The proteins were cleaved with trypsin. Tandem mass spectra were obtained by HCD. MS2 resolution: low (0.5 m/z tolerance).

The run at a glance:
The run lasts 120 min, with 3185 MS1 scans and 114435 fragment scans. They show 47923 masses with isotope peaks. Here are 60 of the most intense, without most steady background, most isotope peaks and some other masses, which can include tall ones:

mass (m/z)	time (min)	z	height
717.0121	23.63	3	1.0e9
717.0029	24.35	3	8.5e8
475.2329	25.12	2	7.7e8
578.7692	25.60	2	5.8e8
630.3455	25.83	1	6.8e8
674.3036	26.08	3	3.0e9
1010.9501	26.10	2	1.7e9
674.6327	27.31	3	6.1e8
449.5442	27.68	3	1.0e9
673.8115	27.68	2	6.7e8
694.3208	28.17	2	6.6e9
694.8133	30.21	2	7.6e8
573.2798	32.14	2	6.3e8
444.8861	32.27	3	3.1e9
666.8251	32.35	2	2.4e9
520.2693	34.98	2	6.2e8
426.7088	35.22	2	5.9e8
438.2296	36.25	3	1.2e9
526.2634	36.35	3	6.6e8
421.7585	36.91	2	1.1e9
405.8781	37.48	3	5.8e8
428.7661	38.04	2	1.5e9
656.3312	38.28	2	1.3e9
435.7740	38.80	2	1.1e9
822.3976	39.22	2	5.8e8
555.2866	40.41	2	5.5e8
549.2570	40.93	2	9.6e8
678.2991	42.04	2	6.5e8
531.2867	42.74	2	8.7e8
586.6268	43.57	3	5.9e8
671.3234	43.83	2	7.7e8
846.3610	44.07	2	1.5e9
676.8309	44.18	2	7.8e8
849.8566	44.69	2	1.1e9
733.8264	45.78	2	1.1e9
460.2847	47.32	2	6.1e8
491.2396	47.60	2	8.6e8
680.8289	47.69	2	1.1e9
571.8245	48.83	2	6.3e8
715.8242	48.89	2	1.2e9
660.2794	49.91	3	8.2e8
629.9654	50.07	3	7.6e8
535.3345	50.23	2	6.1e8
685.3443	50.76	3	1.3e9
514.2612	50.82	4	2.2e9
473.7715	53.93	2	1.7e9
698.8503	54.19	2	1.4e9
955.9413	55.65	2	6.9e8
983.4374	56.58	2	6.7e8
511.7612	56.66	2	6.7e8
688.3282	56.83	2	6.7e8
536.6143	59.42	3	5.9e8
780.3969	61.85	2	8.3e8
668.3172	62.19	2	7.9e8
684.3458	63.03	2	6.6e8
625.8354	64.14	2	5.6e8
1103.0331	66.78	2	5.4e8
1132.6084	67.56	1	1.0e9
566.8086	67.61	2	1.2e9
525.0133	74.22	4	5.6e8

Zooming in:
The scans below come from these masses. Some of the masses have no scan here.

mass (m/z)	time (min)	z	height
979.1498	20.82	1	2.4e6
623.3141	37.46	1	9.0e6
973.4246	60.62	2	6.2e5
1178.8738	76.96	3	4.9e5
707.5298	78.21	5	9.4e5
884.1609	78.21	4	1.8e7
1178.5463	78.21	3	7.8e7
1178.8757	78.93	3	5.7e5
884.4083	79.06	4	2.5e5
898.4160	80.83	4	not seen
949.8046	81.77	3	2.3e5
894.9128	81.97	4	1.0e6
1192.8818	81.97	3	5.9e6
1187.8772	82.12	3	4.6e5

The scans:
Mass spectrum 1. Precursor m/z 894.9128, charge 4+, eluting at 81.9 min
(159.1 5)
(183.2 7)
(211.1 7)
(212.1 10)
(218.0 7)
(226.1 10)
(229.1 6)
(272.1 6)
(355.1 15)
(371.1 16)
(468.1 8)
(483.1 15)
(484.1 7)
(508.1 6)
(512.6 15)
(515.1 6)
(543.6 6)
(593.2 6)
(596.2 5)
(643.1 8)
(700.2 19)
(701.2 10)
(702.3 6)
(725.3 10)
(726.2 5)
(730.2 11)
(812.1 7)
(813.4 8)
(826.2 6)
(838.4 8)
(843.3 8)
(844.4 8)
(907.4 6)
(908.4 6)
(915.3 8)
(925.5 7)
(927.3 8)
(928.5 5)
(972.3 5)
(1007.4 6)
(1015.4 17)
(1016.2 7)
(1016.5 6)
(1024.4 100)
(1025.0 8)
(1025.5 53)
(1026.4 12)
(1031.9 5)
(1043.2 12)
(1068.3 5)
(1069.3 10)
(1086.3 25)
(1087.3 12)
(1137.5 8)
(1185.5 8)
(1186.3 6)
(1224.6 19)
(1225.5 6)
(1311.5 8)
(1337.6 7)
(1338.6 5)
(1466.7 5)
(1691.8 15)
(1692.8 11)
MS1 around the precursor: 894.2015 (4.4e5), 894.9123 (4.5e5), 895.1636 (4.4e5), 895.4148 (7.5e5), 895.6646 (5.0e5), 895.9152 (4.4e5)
Interpretation: (carb)-HQC(cam)TC(cam)IDGAVGC(cam)IPLC(cam)PQELSLPNLGC(cam)PNPR
Estimated probability: 0.85
Close rivals: none close
Ions assigned:
y2	272.1
y4	483.1
y5	643.1
y6	700.2
y7	813.4
y8	927.3
y9	1024.4
y9++	512.6
y10	1137.5
y11	1224.6
y12	1337.6
y13	1466.7
y15	1691.8
y18++	1031.9
b5	730.2
b6	843.3
b8	1015.4
b8++	508.1
b9	1086.3
b9++	543.6
b10	1185.5
b10++	593.2
y9-NH3	1007.4
b3-H2O++	226.1
b6-NH3	826.2
b9-H2O	1068.3
b9-NH3	1069.3
y6 isotope	701.2
y8 isotope	928.5
b9 isotope	1087.3
b10 isotope	1186.3
y12 isotope	1338.6
y15 isotope	1692.8

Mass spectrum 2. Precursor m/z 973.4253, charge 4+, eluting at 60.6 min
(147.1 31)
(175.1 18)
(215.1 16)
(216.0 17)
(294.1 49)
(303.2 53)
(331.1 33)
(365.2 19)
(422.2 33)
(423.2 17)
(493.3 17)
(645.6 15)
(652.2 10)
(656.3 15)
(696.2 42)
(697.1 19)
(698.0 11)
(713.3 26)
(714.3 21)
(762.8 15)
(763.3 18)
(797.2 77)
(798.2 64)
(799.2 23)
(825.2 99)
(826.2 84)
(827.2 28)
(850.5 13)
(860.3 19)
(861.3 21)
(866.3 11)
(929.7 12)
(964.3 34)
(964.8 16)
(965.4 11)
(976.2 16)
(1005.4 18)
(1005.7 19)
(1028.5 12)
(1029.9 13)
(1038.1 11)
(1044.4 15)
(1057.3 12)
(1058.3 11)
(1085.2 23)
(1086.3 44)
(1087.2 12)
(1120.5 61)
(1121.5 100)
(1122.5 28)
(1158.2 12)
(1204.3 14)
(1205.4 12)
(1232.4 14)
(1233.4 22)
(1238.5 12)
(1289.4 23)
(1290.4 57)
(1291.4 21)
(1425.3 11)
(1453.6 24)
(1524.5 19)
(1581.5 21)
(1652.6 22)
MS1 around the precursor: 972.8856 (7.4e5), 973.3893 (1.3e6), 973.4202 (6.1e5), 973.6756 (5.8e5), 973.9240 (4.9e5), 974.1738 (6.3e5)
Interpretation: unassigned

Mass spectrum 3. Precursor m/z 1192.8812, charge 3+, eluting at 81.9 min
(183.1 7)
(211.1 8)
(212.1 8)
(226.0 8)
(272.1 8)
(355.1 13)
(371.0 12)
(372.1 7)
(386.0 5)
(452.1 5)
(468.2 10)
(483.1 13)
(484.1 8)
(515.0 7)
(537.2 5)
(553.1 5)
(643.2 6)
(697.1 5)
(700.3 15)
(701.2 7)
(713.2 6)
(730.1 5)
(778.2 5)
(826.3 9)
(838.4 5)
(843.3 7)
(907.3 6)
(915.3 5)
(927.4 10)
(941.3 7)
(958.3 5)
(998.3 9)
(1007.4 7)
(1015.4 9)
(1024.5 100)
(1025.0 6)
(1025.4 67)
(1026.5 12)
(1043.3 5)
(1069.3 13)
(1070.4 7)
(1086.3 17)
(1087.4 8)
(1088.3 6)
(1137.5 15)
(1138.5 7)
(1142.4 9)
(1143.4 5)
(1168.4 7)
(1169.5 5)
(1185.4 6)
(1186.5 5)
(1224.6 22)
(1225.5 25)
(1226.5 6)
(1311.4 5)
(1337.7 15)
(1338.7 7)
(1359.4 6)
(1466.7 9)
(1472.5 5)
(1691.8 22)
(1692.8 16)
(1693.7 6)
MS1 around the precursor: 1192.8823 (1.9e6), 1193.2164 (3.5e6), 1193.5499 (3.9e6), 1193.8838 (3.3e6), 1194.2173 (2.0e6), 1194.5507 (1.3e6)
The same neutral mass as scan 1, at another charge and at about the same time. Shared peaks include scan 1's y6, y8, y9, y10, y11, y12, y13 and y15.
Interpretation: (carb)-HQC(cam)TC(cam)IDGAVGC(cam)IPLC(cam)PQELSLPNLGC(cam)PNPR
Estimated probability: 0.90
Close rivals: none close
Ions assigned:
y2	272.1
y3	386.0
y4	483.1
y5	643.2
y6	700.3
y8	927.4
y9	1024.5
y10	1137.5
y11	1224.6
y12	1337.7
y13	1466.7
y15	1691.8
b5	730.1
b6	843.3
b7	958.3
b8	1015.4
b9	1086.3
b10	1185.4
y9-NH3	1007.4
b3-NH3	452.1
b4-NH3	553.1
b5-NH3	713.2
b6-NH3	826.3
b7-NH3	941.3
b8-NH3	998.3
b9-NH3	1069.3
b11-NH3	1225.5
y6 isotope	701.2
b9-NH3 isotope	1070.4
b9 isotope	1087.4
y10 isotope	1138.5
b10 isotope	1186.5
b11-NH3 isotope	1226.5
y12 isotope	1338.7
y15 isotope	1692.8

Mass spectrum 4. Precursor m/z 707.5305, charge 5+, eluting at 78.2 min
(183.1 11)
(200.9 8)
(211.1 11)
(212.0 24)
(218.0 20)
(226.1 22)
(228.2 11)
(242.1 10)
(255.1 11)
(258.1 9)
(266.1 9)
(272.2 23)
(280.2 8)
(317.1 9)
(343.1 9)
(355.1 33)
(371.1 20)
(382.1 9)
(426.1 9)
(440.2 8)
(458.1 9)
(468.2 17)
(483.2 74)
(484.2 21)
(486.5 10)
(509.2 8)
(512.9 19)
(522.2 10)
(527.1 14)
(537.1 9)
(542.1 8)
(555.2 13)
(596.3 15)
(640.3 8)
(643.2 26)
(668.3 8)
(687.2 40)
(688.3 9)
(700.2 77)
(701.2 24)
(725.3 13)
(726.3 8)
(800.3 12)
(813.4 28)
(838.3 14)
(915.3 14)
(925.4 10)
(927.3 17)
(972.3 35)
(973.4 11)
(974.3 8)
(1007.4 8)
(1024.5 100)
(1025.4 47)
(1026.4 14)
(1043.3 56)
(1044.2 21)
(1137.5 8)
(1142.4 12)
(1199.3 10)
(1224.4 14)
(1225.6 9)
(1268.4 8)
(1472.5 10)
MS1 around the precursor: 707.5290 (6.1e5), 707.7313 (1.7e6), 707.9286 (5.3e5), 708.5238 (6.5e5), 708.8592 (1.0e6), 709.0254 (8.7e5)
Relative to scan 3, this peptide measures about 43.01 Da lighter. Recurring here: that scan's y2, y4, y5, y6, y8, y9, y10 and y11. Shifted by that mass: scan 3's b5 to 687.2, b6 to 800.3, b7 to 915.3, b8 to 972.3, b9 to 1043.3.
Interpretation: HQC(cam)TC(cam)IDGAVGC(cam)IPLC(cam)PQELSLPNLGC(cam)PNPR
Estimated probability: 0.99
Close rivals: none close
Ions assigned:
y2	272.2
y4	483.2
y4++	242.1
y5	643.2
y6	700.2
y7	813.4
y8	927.3
y9	1024.5
y9++	512.9
y10	1137.5
y11	1224.4
b2	266.1
b3	426.1
b4	527.1
b5	687.2
b6	800.3
b7	915.3
b7++	458.1
b8	972.3
b9	1043.3
b9++	522.2
b10	1142.4
b13	1472.5
y9-NH3	1007.4
b4-H2O	509.2
b11 or b21++	1199.3
y4 isotope	484.2
b5 isotope	688.3
y6 isotope	701.2
b8 isotope	973.4
y9 isotope	1025.4
b9 isotope	1044.2
y11 isotope	1225.6

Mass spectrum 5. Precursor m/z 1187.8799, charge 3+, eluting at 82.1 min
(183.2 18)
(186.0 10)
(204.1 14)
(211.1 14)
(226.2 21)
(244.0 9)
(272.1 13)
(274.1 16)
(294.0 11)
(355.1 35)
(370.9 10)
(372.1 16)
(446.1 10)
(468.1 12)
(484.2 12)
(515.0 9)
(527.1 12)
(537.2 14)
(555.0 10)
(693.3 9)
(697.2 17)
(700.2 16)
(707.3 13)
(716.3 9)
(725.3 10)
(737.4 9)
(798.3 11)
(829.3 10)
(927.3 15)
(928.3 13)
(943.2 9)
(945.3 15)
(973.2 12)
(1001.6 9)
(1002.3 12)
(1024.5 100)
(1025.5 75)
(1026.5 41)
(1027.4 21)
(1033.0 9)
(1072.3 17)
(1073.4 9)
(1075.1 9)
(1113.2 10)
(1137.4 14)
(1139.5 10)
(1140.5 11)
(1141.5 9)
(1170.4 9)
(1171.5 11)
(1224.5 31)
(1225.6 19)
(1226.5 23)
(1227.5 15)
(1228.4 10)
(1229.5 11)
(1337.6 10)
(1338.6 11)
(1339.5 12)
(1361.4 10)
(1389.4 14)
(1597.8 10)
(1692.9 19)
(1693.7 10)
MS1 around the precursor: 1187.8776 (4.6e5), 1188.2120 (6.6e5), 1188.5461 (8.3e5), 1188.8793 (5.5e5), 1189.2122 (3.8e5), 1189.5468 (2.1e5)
Interpretation: (fo)-HQC(cam)TC(cam)IDGAVGC(cam)IPLC(cam)PQELSLPNLGC(cam)PNPR
Estimated probability: 0.35
Close rivals: none close
Ions assigned:
y2	272.1
y6	700.2
y8	927.3
y9	1024.5
y10	1137.4
y11	1224.5
y12	1337.6
b2	294.0
b4	555.0
b7	943.2
b10	1170.4
b14	1597.8
b19++	1113.2
b4-H2O	537.2
b5-H2O	697.2
a4 or b9-H2O++	527.1
y9 isotope	1025.5
y11 isotope	1225.6

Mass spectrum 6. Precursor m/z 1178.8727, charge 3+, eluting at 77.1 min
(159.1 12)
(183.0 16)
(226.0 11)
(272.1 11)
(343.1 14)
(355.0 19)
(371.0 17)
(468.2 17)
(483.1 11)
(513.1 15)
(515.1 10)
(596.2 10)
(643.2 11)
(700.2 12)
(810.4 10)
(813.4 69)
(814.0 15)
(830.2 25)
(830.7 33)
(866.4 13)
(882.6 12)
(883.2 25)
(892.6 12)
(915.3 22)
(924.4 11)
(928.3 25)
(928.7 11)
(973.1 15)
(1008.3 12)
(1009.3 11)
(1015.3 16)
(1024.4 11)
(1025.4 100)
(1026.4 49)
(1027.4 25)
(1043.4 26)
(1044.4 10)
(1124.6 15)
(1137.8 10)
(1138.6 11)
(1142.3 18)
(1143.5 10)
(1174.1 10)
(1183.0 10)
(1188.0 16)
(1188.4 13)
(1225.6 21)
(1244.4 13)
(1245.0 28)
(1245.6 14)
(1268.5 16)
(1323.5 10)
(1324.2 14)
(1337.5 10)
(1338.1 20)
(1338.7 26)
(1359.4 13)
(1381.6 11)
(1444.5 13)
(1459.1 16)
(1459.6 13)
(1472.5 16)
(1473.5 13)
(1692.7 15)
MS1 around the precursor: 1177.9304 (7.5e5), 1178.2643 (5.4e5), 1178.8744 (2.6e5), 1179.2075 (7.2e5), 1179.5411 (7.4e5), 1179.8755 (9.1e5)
Relative to scan 4, the neutral mass is about 0.98 Da heavier. Recurring here: scan 4's b9, b10, b13, y2, y4, y5, y6 and y7.
Interpretation: HQC(cam)TC(cam)IDGAVGC(cam)IPLC(cam)PQELSLPN(deam)LGC(cam)PNPR
Estimated probability: 0.98
Close rivals: none close
Ions assigned:
y2	272.1
y4	483.1
y5	643.2
y6	700.2
y7	813.4
y8	928.3
y9	1025.4
y10	1138.6
y11	1225.6
y12	1338.7
y15	1692.7
b7	915.3
b9	1043.4
b10	1142.3
b12	1359.4
b13	1472.5
y21-H2O++	1188.0
a9	1015.3
a13	1444.5
y9++ or b9-H2O++	513.1
y9 isotope	1026.4
b9 isotope	1044.4
b13 isotope	1473.5

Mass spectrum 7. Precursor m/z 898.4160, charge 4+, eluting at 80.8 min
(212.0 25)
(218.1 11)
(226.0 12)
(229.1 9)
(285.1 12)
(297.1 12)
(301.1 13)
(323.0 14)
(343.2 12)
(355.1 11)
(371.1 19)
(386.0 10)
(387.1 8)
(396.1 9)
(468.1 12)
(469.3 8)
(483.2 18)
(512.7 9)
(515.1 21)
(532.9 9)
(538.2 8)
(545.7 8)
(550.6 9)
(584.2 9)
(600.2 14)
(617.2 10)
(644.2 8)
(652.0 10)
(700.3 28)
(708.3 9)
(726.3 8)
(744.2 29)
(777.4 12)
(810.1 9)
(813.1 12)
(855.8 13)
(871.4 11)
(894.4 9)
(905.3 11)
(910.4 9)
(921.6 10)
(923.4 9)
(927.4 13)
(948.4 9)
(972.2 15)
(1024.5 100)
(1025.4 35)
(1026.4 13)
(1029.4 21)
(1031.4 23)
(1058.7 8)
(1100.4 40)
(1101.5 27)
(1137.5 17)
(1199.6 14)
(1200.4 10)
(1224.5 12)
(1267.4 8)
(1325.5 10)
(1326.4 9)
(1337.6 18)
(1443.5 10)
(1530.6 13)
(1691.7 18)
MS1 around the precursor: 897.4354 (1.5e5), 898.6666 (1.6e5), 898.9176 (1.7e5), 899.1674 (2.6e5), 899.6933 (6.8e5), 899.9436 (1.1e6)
Interpretation: (cam)-HQC(cam)TC(cam)IDGAVGC(cam)IPLC(cam)PQELSLPNLGC(cam)PNPR
Estimated probability: 0.45
Close rivals: H(cam)QC(cam)TC(cam)IDGAVGC(cam)IPLC(cam)PQELSLPNLGC(cam)PNPR [0.25]
The site of the modification is ambiguous.
Ions assigned (first sequence):
y3	386.0
y6	700.3
y8	927.4
y9	1024.5
y9++	512.7
y10	1137.5
y11	1224.5
y12	1337.6
y15	1691.7
y18++	1031.4
b2	323.0
b4	584.2
b5	744.2
b7	972.2
b8	1029.4
b8++	515.1
b9	1100.4
b9++	550.6
b10	1199.6
b10++	600.2
y8-NH3	910.4
b5-H2O	726.3
y4 or b3	483.2
y9 isotope	1025.4
b9 isotope	1101.5
b10 isotope	1200.4

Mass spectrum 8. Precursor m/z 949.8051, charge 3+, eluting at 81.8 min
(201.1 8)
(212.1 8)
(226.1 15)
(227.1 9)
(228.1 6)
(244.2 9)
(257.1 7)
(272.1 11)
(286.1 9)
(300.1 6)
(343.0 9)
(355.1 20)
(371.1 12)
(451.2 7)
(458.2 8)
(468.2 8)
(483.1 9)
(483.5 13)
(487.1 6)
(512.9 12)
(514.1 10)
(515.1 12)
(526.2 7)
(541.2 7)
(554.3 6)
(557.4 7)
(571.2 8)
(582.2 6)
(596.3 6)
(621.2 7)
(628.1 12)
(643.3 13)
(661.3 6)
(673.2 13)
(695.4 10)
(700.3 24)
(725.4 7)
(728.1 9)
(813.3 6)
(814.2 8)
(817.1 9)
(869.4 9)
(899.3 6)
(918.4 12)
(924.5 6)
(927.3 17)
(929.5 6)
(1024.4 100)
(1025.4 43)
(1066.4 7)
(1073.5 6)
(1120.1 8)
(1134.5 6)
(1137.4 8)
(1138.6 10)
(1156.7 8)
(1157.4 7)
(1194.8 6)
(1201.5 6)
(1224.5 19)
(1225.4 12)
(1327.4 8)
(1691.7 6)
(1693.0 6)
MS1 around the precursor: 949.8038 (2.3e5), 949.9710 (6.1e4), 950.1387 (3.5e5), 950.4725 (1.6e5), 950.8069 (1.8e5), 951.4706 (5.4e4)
Against scan 4, this peptide measures about 686.22 Da lighter. Shared peaks include scan 4's y4, y5, y6, y7, y8, y9, y10 and y11. Moved by the same mass: scan 4's b8 to 286.1 (b3 here).
Interpretation: IDGAVGC(cam)IPLC(cam)PQELSLPNLGC(cam)PNPR
Estimated probability: 0.99
Close rivals: none close
Ions assigned:
y2	272.1
y4	483.1
y5	643.3
y6	700.3
y7	813.3
y8	927.3
y9	1024.4
y10	1137.4
y11	1224.5
y15	1691.7
b3	286.1
b7	673.2
a2	201.1
y9++ or b6	512.9
y9 isotope	1025.4
y11 isotope	1225.4

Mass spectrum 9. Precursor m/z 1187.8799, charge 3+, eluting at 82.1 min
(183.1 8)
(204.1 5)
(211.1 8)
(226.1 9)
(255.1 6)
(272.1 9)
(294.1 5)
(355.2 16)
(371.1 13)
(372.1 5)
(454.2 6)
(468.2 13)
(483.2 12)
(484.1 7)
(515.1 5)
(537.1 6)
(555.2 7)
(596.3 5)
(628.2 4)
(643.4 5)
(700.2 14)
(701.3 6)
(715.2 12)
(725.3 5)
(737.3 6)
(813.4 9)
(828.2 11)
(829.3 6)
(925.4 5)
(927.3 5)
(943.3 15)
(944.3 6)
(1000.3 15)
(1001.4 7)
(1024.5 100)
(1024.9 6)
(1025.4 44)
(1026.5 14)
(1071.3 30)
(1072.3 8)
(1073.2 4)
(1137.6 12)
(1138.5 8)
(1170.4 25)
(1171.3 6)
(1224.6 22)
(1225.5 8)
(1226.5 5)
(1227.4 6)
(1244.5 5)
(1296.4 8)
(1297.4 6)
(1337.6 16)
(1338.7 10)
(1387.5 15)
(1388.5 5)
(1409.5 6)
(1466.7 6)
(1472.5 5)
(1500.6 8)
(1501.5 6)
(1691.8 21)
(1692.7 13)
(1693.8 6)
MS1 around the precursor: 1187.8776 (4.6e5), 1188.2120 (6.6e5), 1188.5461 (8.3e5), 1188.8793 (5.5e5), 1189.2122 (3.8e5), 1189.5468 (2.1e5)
Against scan 4, this peptide measures about 28.00 Da heavier. Recurring here: scan 4's y4, y5, y6, y7, y8, y9, y10 and y11. Moved by the same mass: scan 4's b2 to 294.1, b3 to 454.2, b4 to 555.2, b5 to 715.2, b6 to 828.2.
Interpretation: (fo)-HQC(cam)TC(cam)IDGAVGC(cam)IPLC(cam)PQELSLPNLGC(cam)PNPR
Estimated probability: 0.85
Close rivals: none close
Ions assigned:
y2	272.1
y4	483.2
y5	643.4
y6	700.2
y7	813.4
y8	927.3
y9	1024.5
y10	1137.6
y11	1224.6
y12	1337.6
y13	1466.7
y15	1691.8
b2	294.1
b3	454.2
b4	555.2
b5	715.2
b6	828.2
b7	943.3
b8	1000.3
b9	1071.3
b10	1170.4
b11	1227.4
b12	1387.5
b13	1500.6
y2-NH3	255.1
b4-H2O	537.1
a13	1472.5
y6 isotope	701.3
b6 isotope	829.3
b7 isotope	944.3
b8 isotope	1001.4
b9 isotope	1072.3
y10 isotope	1138.5
b10 isotope	1171.3
y11 isotope	1225.5
y12 isotope	1338.7
b12 isotope	1388.5
b13 isotope	1501.5
y15 isotope	1692.7

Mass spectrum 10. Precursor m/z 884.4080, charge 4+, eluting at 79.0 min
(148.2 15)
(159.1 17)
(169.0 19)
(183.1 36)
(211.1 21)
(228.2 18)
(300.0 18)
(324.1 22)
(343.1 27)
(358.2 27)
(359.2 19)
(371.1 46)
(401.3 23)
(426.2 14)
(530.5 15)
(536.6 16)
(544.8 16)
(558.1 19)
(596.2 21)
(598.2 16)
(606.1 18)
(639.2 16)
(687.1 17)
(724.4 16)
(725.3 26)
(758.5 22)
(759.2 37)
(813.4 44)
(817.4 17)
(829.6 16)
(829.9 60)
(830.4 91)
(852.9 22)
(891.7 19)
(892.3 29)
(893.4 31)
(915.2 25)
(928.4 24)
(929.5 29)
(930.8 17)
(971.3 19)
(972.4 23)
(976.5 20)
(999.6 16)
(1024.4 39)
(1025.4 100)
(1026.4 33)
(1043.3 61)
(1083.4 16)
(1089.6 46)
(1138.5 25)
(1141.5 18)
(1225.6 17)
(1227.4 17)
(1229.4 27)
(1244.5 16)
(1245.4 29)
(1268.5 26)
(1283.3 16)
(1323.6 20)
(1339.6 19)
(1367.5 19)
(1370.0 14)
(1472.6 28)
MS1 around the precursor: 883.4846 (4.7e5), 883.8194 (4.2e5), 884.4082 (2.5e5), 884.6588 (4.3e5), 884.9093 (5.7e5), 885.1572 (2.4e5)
The same neutral mass as scan 6, in a different charge state, but 2 min later. Shared peaks include that scan's b7, b9, b13, y7, y8, y9, y10 and y11.
Interpretation: HQC(cam)TC(cam)IDGAVGC(cam)IPLC(cam)PQELSLPN(deam)LGC(cam)PNPR
Estimated probability: 0.85
Close rivals: none close
Ions assigned:
y7	813.4
y8	928.4
y9	1025.4
y10	1138.5
y11	1225.6
b3	426.2
b5	687.1
b7	915.2
b8	972.4
b9	1043.3
b13	1472.6
y9 isotope	1026.4

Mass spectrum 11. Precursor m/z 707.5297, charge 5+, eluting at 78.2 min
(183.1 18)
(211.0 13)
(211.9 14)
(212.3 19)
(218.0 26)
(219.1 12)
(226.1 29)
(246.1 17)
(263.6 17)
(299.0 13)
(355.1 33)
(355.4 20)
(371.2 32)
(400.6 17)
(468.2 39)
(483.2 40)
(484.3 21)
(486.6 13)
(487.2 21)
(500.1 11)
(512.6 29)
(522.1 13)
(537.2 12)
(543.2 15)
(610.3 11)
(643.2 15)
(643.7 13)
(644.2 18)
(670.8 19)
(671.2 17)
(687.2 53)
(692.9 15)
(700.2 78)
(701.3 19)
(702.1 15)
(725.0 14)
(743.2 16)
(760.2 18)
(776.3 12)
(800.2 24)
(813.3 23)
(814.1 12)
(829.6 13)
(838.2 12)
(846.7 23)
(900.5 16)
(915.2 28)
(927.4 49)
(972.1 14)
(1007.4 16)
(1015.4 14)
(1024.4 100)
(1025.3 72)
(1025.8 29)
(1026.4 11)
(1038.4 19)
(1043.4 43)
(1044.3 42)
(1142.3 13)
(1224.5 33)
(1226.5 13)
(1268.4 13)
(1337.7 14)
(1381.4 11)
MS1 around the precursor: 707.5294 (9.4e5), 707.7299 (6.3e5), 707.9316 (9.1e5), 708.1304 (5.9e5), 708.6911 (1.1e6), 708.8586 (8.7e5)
Same precursor as scan 4 and at about the same time. The peaks in common include that scan's b10, y4, y5, y6, y7, y8, y9 and y11.
Interpretation: HQC(cam)TC(cam)IDGAVGC(cam)IPLC(cam)PQELSLPNLGC(cam)PNPR
Estimated probability: 0.99
Close rivals: none close
Ions assigned:
y4	483.2
y5	643.2
y6	700.2
y7	813.3
y8	927.4
y9	1024.4
y11	1224.5
y12	1337.7
y15++	846.7
b5	687.2
b6	800.2
b6++	400.6
b7	915.2
b8++	487.2
b9	1043.4
b9++	522.1
b10	1142.3
y9-NH3	1007.4
y6 isotope	701.3
y9 isotope	1025.3

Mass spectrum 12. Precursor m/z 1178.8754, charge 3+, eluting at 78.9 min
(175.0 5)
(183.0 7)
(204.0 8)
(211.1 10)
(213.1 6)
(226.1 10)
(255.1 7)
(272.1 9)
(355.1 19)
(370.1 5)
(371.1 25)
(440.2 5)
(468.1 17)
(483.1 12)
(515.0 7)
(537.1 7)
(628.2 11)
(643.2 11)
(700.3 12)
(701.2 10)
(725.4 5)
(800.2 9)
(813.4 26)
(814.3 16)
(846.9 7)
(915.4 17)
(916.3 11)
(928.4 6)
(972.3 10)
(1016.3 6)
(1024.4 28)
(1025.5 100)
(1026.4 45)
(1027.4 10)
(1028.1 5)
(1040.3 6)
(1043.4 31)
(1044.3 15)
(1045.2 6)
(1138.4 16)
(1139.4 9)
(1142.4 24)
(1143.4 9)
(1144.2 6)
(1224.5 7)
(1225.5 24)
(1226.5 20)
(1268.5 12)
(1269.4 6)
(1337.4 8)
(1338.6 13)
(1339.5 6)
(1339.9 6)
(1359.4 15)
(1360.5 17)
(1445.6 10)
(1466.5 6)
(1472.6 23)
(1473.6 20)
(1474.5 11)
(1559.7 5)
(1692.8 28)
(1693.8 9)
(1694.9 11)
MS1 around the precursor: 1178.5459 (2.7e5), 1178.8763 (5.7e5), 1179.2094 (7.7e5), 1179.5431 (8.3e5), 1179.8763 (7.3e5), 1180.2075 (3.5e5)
The same neutral mass as scan 10, in a different charge state and at about the same time. Shared peaks include that scan's b8, b9, b13, y7, y8, y9, y10 and y11.
Interpretation: HQC(cam)TC(cam)IDGAVGC(cam)IPLC(cam)PQELSLPN(deam)LGC(cam)PNPR
Estimated probability: 0.95
Close rivals: none close
Ions assigned:
y1	175.0
y2	272.1
y4	483.1
y5	643.2
y6	700.3
y7	813.4
y8	928.4
y9	1025.5
y10	1138.4
y11	1225.5
y12	1338.6
y15	1692.8
y15++	846.9
b6	800.2
b7	915.4
b8	972.3
b9	1043.4
b10	1142.4
b13	1472.6
y2-NH3	255.1
b12 or y25-H2O++	1359.4
y7 isotope	814.3
b7 isotope	916.3
y9 isotope	1026.4
b9 isotope	1044.3
y10 isotope	1139.4
b10 isotope	1143.4
y11 isotope	1226.5
y12 isotope	1339.5
b13 isotope	1473.6
y15 isotope	1693.8

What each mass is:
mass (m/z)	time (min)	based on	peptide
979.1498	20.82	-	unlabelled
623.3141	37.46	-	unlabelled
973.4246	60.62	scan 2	unlabelled
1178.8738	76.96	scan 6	HQC(cam)TC(cam)IDGAVGC(cam)IPLC(cam)PQELSLPN(deam)LGC(cam)PNPR
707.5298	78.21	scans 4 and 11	HQC(cam)TC(cam)IDGAVGC(cam)IPLC(cam)PQELSLPNLGC(cam)PNPR
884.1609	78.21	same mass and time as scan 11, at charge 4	HQC(cam)TC(cam)IDGAVGC(cam)IPLC(cam)PQELSLPNLGC(cam)PNPR
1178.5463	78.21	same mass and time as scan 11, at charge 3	HQC(cam)TC(cam)IDGAVGC(cam)IPLC(cam)PQELSLPNLGC(cam)PNPR
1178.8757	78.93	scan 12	HQC(cam)TC(cam)IDGAVGC(cam)IPLC(cam)PQELSLPN(deam)LGC(cam)PNPR
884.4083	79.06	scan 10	HQC(cam)TC(cam)IDGAVGC(cam)IPLC(cam)PQELSLPN(deam)LGC(cam)PNPR
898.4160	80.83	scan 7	(cam)-HQC(cam)TC(cam)IDGAVGC(cam)IPLC(cam)PQELSLPNLGC(cam)PNPR (only a guess)
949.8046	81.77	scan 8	IDGAVGC(cam)IPLC(cam)PQELSLPNLGC(cam)PNPR
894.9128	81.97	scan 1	(carb)-HQC(cam)TC(cam)IDGAVGC(cam)IPLC(cam)PQELSLPNLGC(cam)PNPR
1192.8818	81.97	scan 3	(carb)-HQC(cam)TC(cam)IDGAVGC(cam)IPLC(cam)PQELSLPNLGC(cam)PNPR
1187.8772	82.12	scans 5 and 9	(fo)-HQC(cam)TC(cam)IDGAVGC(cam)IPLC(cam)PQELSLPNLGC(cam)PNPR